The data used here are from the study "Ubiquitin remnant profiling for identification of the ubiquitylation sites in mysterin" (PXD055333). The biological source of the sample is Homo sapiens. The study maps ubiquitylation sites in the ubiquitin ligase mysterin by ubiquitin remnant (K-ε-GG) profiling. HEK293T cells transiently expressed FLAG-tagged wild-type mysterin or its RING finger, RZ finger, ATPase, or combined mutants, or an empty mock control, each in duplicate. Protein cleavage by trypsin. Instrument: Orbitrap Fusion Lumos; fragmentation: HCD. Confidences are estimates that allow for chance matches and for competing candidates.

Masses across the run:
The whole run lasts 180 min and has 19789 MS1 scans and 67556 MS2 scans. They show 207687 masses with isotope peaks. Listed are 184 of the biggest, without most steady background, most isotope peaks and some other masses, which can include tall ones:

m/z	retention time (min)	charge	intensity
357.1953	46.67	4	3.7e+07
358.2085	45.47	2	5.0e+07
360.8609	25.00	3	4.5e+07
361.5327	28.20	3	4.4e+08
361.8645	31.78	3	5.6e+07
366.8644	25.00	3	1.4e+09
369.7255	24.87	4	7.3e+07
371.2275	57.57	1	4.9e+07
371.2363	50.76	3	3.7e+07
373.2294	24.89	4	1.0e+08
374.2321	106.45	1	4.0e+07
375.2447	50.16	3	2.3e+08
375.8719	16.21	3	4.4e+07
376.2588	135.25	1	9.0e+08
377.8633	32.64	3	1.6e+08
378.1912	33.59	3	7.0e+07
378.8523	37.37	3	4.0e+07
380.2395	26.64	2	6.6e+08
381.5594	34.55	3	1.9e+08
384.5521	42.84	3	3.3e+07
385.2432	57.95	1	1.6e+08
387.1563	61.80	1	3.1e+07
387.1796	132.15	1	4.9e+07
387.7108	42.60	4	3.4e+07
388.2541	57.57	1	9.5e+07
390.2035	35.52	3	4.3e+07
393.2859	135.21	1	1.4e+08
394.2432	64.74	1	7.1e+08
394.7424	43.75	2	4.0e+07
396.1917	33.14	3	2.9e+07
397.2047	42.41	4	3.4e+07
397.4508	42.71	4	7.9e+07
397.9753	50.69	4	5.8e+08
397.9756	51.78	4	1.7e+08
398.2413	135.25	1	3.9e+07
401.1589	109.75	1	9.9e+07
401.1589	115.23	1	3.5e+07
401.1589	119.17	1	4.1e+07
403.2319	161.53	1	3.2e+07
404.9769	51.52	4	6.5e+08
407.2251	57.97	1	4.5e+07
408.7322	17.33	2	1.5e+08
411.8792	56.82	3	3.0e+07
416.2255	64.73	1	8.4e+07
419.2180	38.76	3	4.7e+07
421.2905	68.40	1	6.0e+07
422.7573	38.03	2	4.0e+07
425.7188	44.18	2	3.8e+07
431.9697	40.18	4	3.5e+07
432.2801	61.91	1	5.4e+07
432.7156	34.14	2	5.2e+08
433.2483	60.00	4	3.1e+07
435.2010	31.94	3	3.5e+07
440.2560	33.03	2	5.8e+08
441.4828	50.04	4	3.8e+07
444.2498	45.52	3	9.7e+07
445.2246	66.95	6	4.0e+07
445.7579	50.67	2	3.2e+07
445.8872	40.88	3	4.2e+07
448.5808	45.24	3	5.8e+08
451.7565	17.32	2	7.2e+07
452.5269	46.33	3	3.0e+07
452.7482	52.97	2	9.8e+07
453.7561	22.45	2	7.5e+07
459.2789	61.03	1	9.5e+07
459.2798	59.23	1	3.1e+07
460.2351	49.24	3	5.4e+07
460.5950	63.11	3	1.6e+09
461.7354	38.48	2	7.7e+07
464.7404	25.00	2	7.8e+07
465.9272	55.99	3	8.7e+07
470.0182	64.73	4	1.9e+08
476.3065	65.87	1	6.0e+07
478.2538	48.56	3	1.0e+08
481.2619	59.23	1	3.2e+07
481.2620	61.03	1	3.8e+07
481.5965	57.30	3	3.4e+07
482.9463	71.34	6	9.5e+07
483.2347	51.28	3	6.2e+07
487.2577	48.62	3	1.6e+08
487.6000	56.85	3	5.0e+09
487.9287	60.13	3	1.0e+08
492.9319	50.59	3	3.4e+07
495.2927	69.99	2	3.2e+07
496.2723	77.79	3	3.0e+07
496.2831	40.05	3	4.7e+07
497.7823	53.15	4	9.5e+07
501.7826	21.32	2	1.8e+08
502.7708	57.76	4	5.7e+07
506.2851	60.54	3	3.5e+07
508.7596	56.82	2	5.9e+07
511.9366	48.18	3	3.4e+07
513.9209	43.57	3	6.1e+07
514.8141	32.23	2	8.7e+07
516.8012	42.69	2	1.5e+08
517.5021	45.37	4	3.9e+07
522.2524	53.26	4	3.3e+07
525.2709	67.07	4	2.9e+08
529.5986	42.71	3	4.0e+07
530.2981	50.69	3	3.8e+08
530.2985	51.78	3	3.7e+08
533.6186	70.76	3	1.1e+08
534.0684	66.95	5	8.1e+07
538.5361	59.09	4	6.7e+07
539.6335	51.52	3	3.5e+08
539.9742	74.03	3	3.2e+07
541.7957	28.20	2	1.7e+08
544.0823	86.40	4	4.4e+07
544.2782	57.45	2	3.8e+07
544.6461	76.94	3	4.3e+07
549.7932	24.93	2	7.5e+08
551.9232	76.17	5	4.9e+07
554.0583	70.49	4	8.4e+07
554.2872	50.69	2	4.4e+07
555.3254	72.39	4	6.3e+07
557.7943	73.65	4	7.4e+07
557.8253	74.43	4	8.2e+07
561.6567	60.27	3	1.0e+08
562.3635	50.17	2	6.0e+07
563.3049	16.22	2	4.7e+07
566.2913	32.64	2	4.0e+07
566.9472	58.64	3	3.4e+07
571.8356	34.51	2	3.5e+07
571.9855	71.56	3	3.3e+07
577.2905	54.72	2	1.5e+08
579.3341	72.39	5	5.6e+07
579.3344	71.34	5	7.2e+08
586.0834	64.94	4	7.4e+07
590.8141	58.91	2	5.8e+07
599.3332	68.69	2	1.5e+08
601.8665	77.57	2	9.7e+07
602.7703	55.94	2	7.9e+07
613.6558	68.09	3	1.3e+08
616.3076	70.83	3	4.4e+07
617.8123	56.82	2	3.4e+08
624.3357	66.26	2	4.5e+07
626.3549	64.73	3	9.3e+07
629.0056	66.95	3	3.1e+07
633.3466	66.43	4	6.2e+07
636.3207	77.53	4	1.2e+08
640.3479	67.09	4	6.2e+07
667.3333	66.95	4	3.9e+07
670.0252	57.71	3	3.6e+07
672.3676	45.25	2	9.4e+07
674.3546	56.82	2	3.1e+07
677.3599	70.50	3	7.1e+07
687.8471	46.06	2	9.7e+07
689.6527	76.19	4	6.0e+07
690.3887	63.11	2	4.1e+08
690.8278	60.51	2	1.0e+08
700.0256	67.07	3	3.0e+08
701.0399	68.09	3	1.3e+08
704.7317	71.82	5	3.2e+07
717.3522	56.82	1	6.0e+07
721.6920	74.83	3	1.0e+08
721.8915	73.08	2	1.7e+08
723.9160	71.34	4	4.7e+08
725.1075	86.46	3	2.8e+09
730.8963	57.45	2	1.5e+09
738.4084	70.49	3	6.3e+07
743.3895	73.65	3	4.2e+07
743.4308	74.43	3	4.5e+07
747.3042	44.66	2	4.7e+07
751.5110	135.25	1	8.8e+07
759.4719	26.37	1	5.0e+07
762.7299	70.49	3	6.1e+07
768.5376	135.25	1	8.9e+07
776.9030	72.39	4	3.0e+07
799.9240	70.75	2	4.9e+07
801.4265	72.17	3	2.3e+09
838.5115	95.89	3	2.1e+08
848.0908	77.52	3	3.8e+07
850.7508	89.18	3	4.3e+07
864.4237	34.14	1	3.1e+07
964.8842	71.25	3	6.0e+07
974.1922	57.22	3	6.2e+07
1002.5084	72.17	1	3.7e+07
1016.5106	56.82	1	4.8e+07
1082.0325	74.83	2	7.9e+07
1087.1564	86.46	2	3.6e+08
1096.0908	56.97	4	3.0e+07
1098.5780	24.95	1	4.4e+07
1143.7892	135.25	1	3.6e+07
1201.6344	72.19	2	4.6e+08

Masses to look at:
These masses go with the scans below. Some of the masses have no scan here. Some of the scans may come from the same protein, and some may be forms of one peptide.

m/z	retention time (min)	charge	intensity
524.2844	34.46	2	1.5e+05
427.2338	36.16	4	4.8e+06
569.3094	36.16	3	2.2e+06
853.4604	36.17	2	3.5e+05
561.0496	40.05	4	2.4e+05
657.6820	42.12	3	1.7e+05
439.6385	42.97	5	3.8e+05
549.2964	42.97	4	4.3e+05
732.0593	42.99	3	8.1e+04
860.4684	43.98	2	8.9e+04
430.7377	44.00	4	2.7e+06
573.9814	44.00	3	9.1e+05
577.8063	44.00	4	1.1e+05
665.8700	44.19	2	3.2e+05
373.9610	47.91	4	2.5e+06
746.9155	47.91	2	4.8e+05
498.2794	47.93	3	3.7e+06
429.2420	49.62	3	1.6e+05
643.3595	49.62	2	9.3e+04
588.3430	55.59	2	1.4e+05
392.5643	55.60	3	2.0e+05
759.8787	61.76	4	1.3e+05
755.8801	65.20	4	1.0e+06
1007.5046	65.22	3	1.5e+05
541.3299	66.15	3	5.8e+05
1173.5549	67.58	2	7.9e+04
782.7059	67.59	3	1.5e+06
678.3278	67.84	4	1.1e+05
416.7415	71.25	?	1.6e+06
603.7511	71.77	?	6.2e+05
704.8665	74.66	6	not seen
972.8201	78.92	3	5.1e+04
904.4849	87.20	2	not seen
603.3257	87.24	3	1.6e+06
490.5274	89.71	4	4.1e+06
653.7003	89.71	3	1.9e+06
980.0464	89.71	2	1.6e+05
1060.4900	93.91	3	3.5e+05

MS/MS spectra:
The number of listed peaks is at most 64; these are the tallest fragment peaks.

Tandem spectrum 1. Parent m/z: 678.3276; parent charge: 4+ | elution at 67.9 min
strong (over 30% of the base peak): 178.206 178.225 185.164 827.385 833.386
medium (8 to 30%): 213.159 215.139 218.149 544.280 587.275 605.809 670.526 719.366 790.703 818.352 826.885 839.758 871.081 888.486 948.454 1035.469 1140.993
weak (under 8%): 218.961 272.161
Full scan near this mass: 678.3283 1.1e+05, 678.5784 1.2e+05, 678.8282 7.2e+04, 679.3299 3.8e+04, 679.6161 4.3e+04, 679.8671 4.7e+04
Peptide matches: {"VIEC(cam)DVVKDYAFVHMEK(gg)EADAK": 0.60, "VIEC(cam)DVVK(gg)DYAFVHMEKEADAK": 0.30}
Protein: RNA-binding protein 14 (RBM14, Q96PK6)
Assignments for the first candidate: a2 185.164, b2 213.159, y2 218.149, y13^2+ 826.885, y20^3+ 833.386, y21^3+ 871.081, y15^2+ 948.454, y8 1035.469

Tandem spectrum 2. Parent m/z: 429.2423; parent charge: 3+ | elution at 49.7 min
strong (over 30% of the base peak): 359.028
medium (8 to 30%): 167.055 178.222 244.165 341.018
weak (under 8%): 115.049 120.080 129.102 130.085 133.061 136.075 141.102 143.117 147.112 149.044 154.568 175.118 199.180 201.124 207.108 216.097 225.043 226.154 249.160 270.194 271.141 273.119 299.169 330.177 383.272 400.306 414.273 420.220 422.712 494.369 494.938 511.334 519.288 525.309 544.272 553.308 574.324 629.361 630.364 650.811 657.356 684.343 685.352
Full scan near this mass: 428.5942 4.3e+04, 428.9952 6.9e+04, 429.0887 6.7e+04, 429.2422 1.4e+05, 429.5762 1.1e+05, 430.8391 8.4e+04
Peptide matches: {"SK(gg)VDISQGIPK": 0.99}
Protein: 60S ribosomal export protein NMD3 (NMD3, Q96D46)
Assignments: y1-H2O 129.102, y1-NH3 130.085, y1 147.112, y2-H2O 226.154, y2 244.165, b2 330.177, y4 414.273, b4 544.272, y6 629.361, b5 657.356

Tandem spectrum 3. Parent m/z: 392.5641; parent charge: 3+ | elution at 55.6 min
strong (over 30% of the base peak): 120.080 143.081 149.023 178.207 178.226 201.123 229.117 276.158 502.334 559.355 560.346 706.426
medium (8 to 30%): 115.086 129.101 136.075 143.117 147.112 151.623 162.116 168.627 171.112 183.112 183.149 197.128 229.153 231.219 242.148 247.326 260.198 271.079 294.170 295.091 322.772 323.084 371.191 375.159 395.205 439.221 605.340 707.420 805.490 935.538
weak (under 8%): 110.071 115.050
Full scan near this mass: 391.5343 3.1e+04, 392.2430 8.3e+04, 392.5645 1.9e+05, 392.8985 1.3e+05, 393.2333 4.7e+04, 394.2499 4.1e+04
Peptide matches: {"AAVEVFGK(gg)LK": 0.99}
Protein: HAUS augmin-like complex subunit 7 (HAUS7, Q99871)
Assignments: a2 115.086, imm. F 120.080, y1-H2O 129.101, b2 143.081, y1 147.112, b3 242.148, y2 260.198, b4 371.191, y3 502.334, y4 559.355, y5 706.426, y6 805.490

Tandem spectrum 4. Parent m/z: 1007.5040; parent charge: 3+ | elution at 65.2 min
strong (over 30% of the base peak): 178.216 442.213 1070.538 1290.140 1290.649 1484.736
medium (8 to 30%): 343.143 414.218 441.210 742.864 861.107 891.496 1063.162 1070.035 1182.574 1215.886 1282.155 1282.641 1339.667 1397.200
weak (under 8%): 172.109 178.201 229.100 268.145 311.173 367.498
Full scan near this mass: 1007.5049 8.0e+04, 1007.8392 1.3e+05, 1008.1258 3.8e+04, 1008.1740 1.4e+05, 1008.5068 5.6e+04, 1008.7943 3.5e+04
Peptide matches: {"MPNVPNTQPAIMK(gg)PTEEHPAYTQIAK": 0.60}
Protein: Secretory carrier-associated membrane protein 1 (SCAMP1, O15126), if the peptide is right
Assignments: b2 229.100, int PNV 311.173, b3 343.143, a4 414.218, int PNTQ 441.210, b4 442.213, y13^2+ 742.864, y8 891.496, y18^2+ 1070.035, y18^2+ M+1 1070.538, y22^2+ 1290.140, y22^2+ M+1 1290.649, y23^2+ 1339.667, y13 1484.736

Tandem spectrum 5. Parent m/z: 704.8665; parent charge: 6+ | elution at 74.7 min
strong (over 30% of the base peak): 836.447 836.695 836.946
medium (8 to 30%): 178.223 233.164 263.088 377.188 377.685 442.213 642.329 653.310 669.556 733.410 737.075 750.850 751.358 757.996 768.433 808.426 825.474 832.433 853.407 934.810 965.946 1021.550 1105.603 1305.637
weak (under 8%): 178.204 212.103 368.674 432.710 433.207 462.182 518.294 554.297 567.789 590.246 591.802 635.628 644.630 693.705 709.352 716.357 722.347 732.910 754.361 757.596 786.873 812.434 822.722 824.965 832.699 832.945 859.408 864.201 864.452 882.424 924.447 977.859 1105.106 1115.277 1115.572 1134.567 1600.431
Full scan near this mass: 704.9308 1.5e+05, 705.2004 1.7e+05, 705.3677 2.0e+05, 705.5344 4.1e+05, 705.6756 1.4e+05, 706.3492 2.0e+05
Peptide matches: {"MPNVPNTQPAIMKPTEEHPAYTQIAKEHALAQAELLK(gg)": 0.80, "MPNVPNTQPAIMKPTEEHPAYTQIAK(gg)EHALAQAELLK": 0.05}
Protein: Secretory carrier-associated membrane protein 1 (SCAMP1, O15126)
Assignments for the first candidate: b4 442.213, b6 653.310, y12^2+ 732.910, y12^2+ M+1 733.410, y19^3+ 737.075, b7 754.361, y13^2+ 768.433, y14^2+ 824.965, b23^3+ 859.408, b8 882.424, y24^3+ 934.810, y19^2+ 1105.106, y19^2+ M+1 1105.603

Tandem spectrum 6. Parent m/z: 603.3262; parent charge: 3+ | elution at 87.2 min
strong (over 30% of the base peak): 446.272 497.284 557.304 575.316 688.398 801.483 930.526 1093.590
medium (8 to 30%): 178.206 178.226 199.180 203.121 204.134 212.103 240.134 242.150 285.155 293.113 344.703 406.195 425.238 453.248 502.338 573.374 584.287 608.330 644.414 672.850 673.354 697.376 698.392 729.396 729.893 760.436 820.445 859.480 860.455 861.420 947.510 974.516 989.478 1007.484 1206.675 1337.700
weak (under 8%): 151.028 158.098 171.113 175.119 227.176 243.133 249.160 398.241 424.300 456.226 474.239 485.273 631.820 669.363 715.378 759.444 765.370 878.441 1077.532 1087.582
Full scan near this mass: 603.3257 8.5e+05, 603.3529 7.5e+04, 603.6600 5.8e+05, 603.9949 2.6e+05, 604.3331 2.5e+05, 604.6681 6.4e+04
Peptide matches: {"AGLGTAMLYELIEK(gg)GK": 0.98}
Protein: E3 ubiquitin-protein ligase RNF25 (RNF25, Q96BH1)
Assignments: int GL 171.113, int LI-CO 199.180, y2 204.134, int LI 227.176, b3 242.150, int EL 243.133, int YE 293.113, y5^2+ 344.703, int LYE 406.195, y3 446.272, b6-H2O 453.248, int IEK(gg) 485.273, y4-H2O 557.304, y4 575.316, b7-H2O 584.287, y10^2+ 669.363, y5 688.398, b8-H2O 697.376, b8 715.378, y6 801.483, y15-NH3^2+ 860.455, b9 878.441, y7 930.526, b10-H2O 989.478, b10 1007.484, y8 1093.590, y9 1206.675

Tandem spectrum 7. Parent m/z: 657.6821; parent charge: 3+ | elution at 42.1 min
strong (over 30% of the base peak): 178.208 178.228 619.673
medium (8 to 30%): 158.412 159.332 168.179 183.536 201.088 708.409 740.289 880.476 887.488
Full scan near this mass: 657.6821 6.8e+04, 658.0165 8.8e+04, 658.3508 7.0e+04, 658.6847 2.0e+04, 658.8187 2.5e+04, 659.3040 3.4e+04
Peptide matches: {"NPDTQWITKPVHK(gg)HR": 0.55}
Protein: Large ribosomal subunit protein eL15 (RPL15, P61313), if the peptide is right
Assignments: y10^2+ 708.409, y13^2+ 880.476, y6 887.488

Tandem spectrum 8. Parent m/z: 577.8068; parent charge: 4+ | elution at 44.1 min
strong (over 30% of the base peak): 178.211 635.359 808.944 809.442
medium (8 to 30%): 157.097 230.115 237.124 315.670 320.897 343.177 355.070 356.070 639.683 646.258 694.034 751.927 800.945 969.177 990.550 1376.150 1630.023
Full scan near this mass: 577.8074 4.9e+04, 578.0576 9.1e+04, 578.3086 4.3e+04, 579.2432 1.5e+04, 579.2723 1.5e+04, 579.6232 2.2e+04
Peptide matches: {"GATYGK(gg)PVHHGVNQLK(gg)FAR": 0.35}
Protein: Large ribosomal subunit protein eL15 (RPL15, P61313), if the peptide is right
Assignments: b3 230.115, y4 635.359, y13^2+ 808.944, y13^2+ M+1 809.442, y7 990.550

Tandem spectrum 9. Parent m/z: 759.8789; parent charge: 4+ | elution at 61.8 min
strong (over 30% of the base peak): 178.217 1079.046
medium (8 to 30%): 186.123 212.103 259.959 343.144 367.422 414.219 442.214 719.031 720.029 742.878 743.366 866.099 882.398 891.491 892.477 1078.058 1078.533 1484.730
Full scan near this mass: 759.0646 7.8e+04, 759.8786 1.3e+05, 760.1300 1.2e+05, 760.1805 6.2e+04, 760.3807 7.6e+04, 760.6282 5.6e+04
Peptide matches: {"MPNVPNTQPAIM(ox)K(gg)PTEEHPAYTQIAK": 0.60}
Protein: Secretory carrier-associated membrane protein 1 (SCAMP1, O15126), if the peptide is right
Assignments: b3 343.144, a4 414.219, b4 442.214, y18^3+ 719.031, y13^2+ 742.878, b8 882.398, y8 891.491, y18^2+ 1078.058, y13 1484.730

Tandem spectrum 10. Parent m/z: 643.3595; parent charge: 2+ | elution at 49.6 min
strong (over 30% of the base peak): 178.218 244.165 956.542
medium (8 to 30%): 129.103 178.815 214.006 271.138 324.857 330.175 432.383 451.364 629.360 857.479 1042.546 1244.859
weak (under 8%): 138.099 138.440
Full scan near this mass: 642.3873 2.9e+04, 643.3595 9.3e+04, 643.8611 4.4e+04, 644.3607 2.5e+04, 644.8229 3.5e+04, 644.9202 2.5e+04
The same neutral mass as scan 2, in a different charge state and at about the same time. The peaks in common include scan 2's b2, y2 and y6.
Peptide matches: {"SK(gg)VDISQGIPK": 0.90}
Protein: 60S ribosomal export protein NMD3 (NMD3, Q96D46)
Assignments: y1-H2O 129.103, y2 244.165, b2 330.175, y6 629.360, y8 857.479, y9 956.542, b9 1042.546

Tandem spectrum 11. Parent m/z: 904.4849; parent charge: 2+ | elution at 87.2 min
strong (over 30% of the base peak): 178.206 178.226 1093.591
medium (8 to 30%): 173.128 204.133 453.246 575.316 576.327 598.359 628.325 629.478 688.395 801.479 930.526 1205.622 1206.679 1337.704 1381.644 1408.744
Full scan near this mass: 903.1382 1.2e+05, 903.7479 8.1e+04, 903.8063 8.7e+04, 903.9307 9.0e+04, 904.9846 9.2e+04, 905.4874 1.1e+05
The same neutral mass as scan 6, at another charge and at about the same time. The peaks in common include scan 6's y2, y4, y5, y6, y7, y8 and y9.
Peptide matches: {"AGLGTAMLYELIEK(gg)GK": 0.99}
Protein: E3 ubiquitin-protein ligase RNF25 (RNF25, Q96BH1)
Assignments: y2 204.133, b6-H2O 453.246, y4 575.316, y5 688.395, y6 801.479, y7 930.526, y8 1093.591, y9 1206.679, y10 1337.704, y11 1408.744

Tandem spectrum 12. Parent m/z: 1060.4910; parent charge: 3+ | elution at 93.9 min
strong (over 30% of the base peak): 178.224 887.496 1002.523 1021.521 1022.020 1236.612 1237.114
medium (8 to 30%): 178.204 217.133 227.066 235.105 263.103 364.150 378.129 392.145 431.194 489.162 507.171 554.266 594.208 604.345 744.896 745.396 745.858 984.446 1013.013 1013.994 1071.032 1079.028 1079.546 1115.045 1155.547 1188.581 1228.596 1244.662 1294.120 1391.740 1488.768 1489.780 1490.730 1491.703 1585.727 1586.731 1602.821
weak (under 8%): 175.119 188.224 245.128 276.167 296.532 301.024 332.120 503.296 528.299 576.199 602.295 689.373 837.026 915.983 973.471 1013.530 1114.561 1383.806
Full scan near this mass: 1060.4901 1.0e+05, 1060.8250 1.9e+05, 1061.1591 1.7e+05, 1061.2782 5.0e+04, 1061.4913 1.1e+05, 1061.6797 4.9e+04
Peptide matches: {"(ac)-SDFDSNPFADPDLNNPFK(gg)DPSVTQVTR": 0.99}
Protein: Secretory carrier-associated membrane protein 1 (SCAMP1, O15126)
Assignments: y1 175.119, int PF-CO 217.133, b2-H2O 227.066, int PF 245.128, int DF 263.103, y2 276.167, a3 364.150, int DFD 378.129, b3 392.145, int PFAD 431.194, b4-H2O 489.162, y4 503.296, b4 507.171, b5-H2O 576.199, b5 594.208, int PFK(gg)D 602.295, y5 604.345, y12^2+ 744.896, y12^2+ M+1 745.396, y8 887.496, y9 1002.523, y17-NH3^2+ 1013.013, y17^2+ 1021.521, y17^2+ M+1 1022.020, y18^2+ 1079.028, y19^2+ 1114.561, y21^2+ 1236.612, y21^2+ M+1 1237.114, y10 1244.662, y11 1391.740, y12 1488.768, y12 M+1 1489.780, y13 1602.821

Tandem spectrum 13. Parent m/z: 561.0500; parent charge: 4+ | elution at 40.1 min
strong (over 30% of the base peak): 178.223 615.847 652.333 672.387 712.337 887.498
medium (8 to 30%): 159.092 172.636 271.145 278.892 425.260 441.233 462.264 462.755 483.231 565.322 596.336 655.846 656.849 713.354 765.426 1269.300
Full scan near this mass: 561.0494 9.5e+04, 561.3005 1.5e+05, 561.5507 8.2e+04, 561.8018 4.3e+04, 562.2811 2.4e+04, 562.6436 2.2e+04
Peptide matches: {"RNPDTQWITK(gg)PVHK(gg)HR": 0.40}
Protein: Large ribosomal subunit protein eL15 (RPL15, P61313), if the peptide is right
Assignments: imm. W 159.092, b4 483.231, y7^2+ 565.322, y8^2+ 615.847, y9^2+ 672.387, b6 712.337, y10^2+ 765.426, y6 887.498

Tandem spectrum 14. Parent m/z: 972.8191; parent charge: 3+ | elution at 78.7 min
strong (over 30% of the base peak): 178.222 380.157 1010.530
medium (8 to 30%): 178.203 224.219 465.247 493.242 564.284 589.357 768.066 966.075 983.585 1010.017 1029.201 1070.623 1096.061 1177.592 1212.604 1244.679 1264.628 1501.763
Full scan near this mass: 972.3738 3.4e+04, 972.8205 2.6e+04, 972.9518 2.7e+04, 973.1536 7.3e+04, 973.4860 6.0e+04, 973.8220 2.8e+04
Peptide matches: {"(pyro)-QNPGLAYGNPYSGIQESSSPSPLSIK(gg)K": 0.85}
Protein: Calcium-binding and coiled-coil domain-containing protein 2 (CALCOCO2, Q13137)
Assignments: b4 380.157, a5 465.247, b5 493.242, b6 564.284, y4 589.357, y8 983.585, y18^2+ 1010.017, y9 1070.623, y22^2+ 1212.604, y11 1244.679, y13 1501.763

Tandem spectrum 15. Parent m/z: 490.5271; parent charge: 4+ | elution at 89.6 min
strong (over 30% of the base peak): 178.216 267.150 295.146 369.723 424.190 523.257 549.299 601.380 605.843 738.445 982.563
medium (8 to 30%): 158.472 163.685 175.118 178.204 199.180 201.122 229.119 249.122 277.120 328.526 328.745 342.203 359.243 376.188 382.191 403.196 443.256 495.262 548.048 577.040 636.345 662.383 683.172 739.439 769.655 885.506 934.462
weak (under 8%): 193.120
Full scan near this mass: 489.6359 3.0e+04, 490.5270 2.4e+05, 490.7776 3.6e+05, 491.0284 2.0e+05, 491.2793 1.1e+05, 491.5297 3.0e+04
Peptide matches: {"FFEVILIDPFHK(gg)AIR": 0.99}
Protein: Large ribosomal subunit protein eL15 (RPL15, P61313)
Assignments: y1 175.118, int EV 229.119, int FE-CO 249.122, a2 267.150, int FE 277.120, b2 295.146, int EVI 342.203, y3 359.243, y5^2+ 369.723, int FEV 376.188, int PFH 382.191, b3 424.190, y6^2+ 443.256, a4 495.262, b4 523.257, y8^2+ 549.299, y4 601.380, y9^2+ 605.843, b5 636.345, y10^2+ 662.383, y5 738.445, y6 885.506, y7 982.563

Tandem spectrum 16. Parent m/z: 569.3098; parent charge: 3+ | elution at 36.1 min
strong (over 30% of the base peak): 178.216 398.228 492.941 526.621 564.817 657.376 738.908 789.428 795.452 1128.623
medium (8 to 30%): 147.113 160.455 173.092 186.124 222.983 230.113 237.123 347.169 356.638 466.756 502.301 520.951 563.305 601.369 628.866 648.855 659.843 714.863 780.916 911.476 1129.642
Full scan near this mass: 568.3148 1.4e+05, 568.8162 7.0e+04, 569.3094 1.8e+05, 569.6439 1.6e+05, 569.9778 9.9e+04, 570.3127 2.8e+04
Peptide matches: {"GATYGKPVHHGVNQLK": 0.99}
Protein: Large ribosomal subunit protein eL15 (RPL15, P61313)
Assignments: y1 147.113, int AT 173.092, int GK 186.124, b3 230.113, y7^2+ 398.228, y8^2+ 466.756, y13^3+ 492.941, y4 502.301, y14^3+ 526.621, precursor-H2O^3+ 563.305, y10^2+ 564.817, y5 601.369, y11^2+ 628.866, y12-NH3^2+ 648.855, y12^2+ 657.376, b13^2+ 659.843, b14-H2O^2+ 714.863, y13^2+ 738.908, y14-NH3^2+ 780.916, y14^2+ 789.428, y7 795.452, b9 911.476, y10 1128.623

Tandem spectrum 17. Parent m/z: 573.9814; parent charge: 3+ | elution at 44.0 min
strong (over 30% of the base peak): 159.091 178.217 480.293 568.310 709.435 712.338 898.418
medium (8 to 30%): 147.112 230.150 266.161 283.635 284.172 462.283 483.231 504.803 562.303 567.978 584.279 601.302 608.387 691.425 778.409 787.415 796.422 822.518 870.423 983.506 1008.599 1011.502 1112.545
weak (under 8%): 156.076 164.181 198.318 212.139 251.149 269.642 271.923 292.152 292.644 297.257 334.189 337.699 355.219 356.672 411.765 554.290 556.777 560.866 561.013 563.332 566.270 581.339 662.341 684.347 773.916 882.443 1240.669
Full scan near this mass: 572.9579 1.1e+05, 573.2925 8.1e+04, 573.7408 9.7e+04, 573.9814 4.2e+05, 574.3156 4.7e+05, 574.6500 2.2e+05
Peptide matches: {"RNPDTQWITKPVHK": 0.99}
Protein: Large ribosomal subunit protein eL15 (RPL15, P61313)
Assignments: y1 147.112, imm. W 159.091, int TK-H2O 212.139, int TK 230.150, y2-H2O 266.161, b5-H2O^2+ 283.635, y2 284.172, b5^2+ 292.644, int PVH 334.189, y6^2+ 355.219, b6^2+ 356.672, y7^2+ 411.765, y4-H2O 462.283, y4 480.293, b4 483.231, y8^2+ 504.803, b9^2+ 556.777, b5-H2O 566.270, precursor-H2O^3+ 567.978, precursor-NH3^3+ 568.310, b5 584.279, y5 608.387, a6 684.347, y6-H2O 691.425, y6 709.435, b6 712.338, b13-H2O^2+ 778.409, b13^2+ 787.415, y7 822.518, a7 870.423, b7 898.418, a8 983.506, y8 1008.599, b8 1011.502, b9 1112.545

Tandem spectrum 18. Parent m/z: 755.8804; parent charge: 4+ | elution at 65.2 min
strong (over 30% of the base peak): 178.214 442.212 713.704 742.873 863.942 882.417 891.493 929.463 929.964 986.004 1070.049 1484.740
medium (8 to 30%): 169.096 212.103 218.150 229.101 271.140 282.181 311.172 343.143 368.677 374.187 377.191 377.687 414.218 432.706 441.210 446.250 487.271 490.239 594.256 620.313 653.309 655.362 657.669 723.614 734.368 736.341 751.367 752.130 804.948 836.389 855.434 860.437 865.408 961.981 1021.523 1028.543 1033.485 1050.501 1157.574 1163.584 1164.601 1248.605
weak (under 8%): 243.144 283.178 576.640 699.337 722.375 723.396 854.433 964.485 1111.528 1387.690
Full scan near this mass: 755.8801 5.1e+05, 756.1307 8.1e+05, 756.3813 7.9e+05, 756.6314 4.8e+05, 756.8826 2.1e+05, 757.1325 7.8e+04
Peptide matches: {"MPNVPNTQPAIMK(gg)PTEEHPAYTQIAK": 0.98}
Protein: Secretory carrier-associated membrane protein 1 (SCAMP1, O15126)
Assignments: int PA 169.096, int PN 212.103, y2 218.150, b2 229.101, int PAI 282.181, int PNV 311.172, b3 343.143, int MK(gg) 374.187, a4 414.218, int PNTQ 441.210, b4 442.212, y8^2+ 446.250, int IMK(gg) 487.271, int PTEEH 594.256, b6 653.309, int PAIMK(gg) 655.362, y16^3+ 657.669, y18^3+ 713.704, y6 723.396, b7-H2O 736.341, y13^2+ 742.873, y14-NH3^2+ 855.434, y22^3+ 860.437, y14^2+ 863.942, b8 882.417, y8 891.493, y15^2+ 929.463, y15^2+ M+1 929.964, y16^2+ 986.004, y17^2+ 1021.523, y9 1028.543, b10-NH3 1033.485, b10 1050.501, y18^2+ 1070.049, b11 1163.584, y12 1387.690, y13 1484.740

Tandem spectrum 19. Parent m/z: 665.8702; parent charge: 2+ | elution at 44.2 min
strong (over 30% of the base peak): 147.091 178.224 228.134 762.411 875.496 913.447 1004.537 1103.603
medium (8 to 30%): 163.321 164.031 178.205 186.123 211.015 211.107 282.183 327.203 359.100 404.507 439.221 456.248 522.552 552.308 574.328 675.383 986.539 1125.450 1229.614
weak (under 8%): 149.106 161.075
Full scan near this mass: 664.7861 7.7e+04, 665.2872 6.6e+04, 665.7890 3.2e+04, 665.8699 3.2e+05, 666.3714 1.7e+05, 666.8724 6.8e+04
Peptide matches: {"INVELSTK(gg)GQK": 0.60, "INVELSTKGQK(gg)": 0.40}
Protein: RNA-binding protein 14 (RBM14, Q96PK6)
Assignments for the first candidate: b2-NH3 211.107, b2 228.134, b3 327.203, b4-NH3 439.221, b4 456.248, y9^2+ 552.308, y4 574.328, y5 675.383, y6 762.411, y7 875.496, y8-H2O 986.539, y8 1004.537, y9 1103.603

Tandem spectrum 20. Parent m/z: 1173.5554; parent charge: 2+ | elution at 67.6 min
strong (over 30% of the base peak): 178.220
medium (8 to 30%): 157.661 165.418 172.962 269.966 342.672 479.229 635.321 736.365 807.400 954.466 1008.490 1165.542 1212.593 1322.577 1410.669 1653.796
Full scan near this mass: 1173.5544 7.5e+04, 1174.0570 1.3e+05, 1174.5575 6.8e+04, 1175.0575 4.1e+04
Peptide matches: {"TTGASFEK(gg)AQQEFATGVMSNK": 0.90}
Protein: Secretory carrier-associated membrane protein 1 (SCAMP1, O15126)
Assignments: y4 479.229, y6 635.321, y7 736.365, y8 807.400, y9 954.466, y17^2+ 1008.490, y13 1410.669

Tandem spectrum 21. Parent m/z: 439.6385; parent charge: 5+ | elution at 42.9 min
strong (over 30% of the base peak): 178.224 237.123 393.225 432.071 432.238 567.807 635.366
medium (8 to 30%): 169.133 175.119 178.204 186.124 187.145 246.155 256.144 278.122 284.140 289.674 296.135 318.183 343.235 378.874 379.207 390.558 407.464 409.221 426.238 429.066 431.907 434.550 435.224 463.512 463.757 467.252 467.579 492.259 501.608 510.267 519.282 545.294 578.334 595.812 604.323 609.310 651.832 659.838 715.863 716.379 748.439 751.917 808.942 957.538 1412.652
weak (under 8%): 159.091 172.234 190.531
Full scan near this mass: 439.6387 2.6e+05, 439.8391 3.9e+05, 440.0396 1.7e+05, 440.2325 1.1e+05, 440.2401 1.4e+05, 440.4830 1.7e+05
Compared with scan 16, this peptide measures about 488.25 Da heavier. Recurring here: that scan's b13^2+. Shifted by that mass, divided by the ion's charge: that scan's y1 to 635.366 (y4 here), y10^2+ to 808.942 (y13^2+ here).
Peptide matches: {"GATYGKPVHHGVNQLK(gg)FAR": 0.90}
Protein: Large ribosomal subunit protein eL15 (RPL15, P61313)
Assignments: y1 175.119, y2 246.155, y4^2+ 318.183, y3 393.225, y4 635.366, b13^2+ 659.838, y5 748.439, y12-NH3^2+ 751.917, y13^2+ 808.942
Another precursor seems to contribute: SAHLTNPWNEHKPVK (4+, m/z 440.23): b3 296.135, y3 343.235, b4 409.221, b5 510.267

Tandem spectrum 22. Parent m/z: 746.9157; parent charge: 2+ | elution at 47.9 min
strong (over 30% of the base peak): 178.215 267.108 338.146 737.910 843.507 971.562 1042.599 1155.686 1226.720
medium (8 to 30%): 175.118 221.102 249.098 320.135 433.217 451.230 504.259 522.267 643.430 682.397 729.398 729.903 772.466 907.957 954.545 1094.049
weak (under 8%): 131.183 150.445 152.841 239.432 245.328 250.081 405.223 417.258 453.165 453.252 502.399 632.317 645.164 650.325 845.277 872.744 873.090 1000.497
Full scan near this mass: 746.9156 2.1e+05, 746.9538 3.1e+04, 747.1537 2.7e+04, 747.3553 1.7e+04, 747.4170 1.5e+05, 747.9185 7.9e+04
Peptide matches: {"EHALAQAELLK(gg)R": 0.99}
Protein: Secretory carrier-associated membrane protein 1 (SCAMP1, O15126)
Assignments: y1 175.118, b2-H2O 249.098, b2 267.108, b3-H2O 320.135, b3 338.146, y2 417.258, b4-H2O 433.217, b4 451.230, b5-H2O 504.259, b5 522.267, b6-H2O 632.317, y4 643.430, b6 650.325, y11^2+ 682.397, precursor-H2O^2+ 737.910, y5 772.466, y6 843.507, y7-NH3 954.545, y7 971.562, y8 1042.599, y9 1155.686, y10 1226.720

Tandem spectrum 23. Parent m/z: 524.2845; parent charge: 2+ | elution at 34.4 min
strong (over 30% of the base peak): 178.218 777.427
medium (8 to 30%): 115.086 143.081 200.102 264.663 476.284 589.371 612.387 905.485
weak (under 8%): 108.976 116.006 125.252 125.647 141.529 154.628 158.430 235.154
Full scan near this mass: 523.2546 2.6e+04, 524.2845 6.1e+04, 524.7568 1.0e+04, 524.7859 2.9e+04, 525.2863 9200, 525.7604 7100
Peptide matches: {"AAGAGMISK(gg)K": 0.90, "AAGAGMISKK(gg)": 0.05}
Protein: 60S ribosomal export protein NMD3 (NMD3, Q96D46)
Assignments for the first candidate: a2 115.086, b2 143.081, b3 200.102, y3 476.284, y4 589.371, y6 777.427, y8 905.485

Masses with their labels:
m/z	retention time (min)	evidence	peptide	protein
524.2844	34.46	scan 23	AAGAGMISK(gg)K (site uncertain)	NMD3
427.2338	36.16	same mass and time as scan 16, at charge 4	GATYGKPVHHGVNQLK	RPL15
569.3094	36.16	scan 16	GATYGKPVHHGVNQLK	RPL15
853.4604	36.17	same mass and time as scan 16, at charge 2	GATYGKPVHHGVNQLK	RPL15
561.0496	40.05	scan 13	RNPDTQWITK(gg)PVHK(gg)HR (only a guess)	RPL15, if the peptide is right
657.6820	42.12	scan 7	NPDTQWITKPVHK(gg)HR (uncertain)	RPL15, if the peptide is right
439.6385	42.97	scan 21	GATYGKPVHHGVNQLK(gg)FAR	RPL15
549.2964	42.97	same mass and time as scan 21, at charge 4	GATYGKPVHHGVNQLK(gg)FAR	RPL15
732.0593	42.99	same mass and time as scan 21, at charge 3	GATYGKPVHHGVNQLK(gg)FAR	RPL15
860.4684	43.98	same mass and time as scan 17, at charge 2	RNPDTQWITKPVHK	RPL15
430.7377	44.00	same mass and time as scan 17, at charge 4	RNPDTQWITKPVHK	RPL15
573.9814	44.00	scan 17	RNPDTQWITKPVHK	RPL15
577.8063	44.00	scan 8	GATYGK(gg)PVHHGVNQLK(gg)FAR (only a guess)	RPL15, if the peptide is right
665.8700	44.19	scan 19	INVELSTK(gg)GQK (site uncertain)	RBM14
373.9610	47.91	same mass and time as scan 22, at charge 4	EHALAQAELLK(gg)R	SCAMP1
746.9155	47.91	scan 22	EHALAQAELLK(gg)R	SCAMP1
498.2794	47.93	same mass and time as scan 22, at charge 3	EHALAQAELLK(gg)R	SCAMP1
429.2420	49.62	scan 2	SK(gg)VDISQGIPK	NMD3
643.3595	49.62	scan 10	SK(gg)VDISQGIPK	NMD3
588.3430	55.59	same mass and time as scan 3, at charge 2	AAVEVFGK(gg)LK	HAUS7
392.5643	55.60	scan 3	AAVEVFGK(gg)LK	HAUS7
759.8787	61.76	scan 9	MPNVPNTQPAIM(ox)K(gg)PTEEHPAYTQIAK (uncertain)	SCAMP1, if the peptide is right
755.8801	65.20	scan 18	MPNVPNTQPAIMK(gg)PTEEHPAYTQIAK	SCAMP1
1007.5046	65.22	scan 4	MPNVPNTQPAIMK(gg)PTEEHPAYTQIAK (uncertain)	SCAMP1, if the peptide is right
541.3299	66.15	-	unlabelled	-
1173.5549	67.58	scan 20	TTGASFEK(gg)AQQEFATGVMSNK	SCAMP1
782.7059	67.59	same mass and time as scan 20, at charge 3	TTGASFEK(gg)AQQEFATGVMSNK	SCAMP1
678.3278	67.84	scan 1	VIEC(cam)DVVKDYAFVHMEK(gg)EADAK (site uncertain)	RBM14
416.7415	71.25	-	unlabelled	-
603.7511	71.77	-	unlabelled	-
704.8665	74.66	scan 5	MPNVPNTQPAIMKPTEEHPAYTQIAKEHALAQAELLK(gg) (site uncertain)	SCAMP1
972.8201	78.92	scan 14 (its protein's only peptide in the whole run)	(pyro)-QNPGLAYGNPYSGIQESSSPSPLSIK(gg)K	CALCOCO2 (rests on one peptide)
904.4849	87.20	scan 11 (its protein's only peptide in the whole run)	AGLGTAMLYELIEK(gg)GK	RNF25 (rests on one peptide)
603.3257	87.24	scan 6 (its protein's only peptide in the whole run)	AGLGTAMLYELIEK(gg)GK	RNF25 (rests on one peptide)
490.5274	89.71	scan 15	FFEVILIDPFHK(gg)AIR	RPL15
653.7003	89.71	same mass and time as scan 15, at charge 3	FFEVILIDPFHK(gg)AIR	RPL15
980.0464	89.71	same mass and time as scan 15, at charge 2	FFEVILIDPFHK(gg)AIR	RPL15
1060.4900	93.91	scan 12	(ac)-SDFDSNPFADPDLNNPFK(gg)DPSVTQVTR	SCAMP1

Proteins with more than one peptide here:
- Scans 1 and 19: 2 peptides of RNA-binding protein 14 (RBM14, Q96PK6). These scans cover residues 105-126 and 142-152 of its 669 residues.
- Scans 2, 10 and 23: 2 peptides of 60S ribosomal export protein NMD3 (NMD3, Q96D46). These scans cover residues 38-48 and 330-339 of its 503 residues.
- Scans 5, 12, 18, 20 and 22: 5 peptides of Secretory carrier-associated membrane protein 1 (SCAMP1, O15126). These scans cover residues 2-28, 53-90 and 291-311 of its 338 residues. Scans 4 and 9 may belong here too.
- Scans 15, 16, 17 and 21: 4 peptides of Large ribosomal subunit protein eL15 (RPL15, P61313). These scans cover residues 78-96 and 129-157 of its 204 residues. Scans 7, 8 and 13 may belong here too.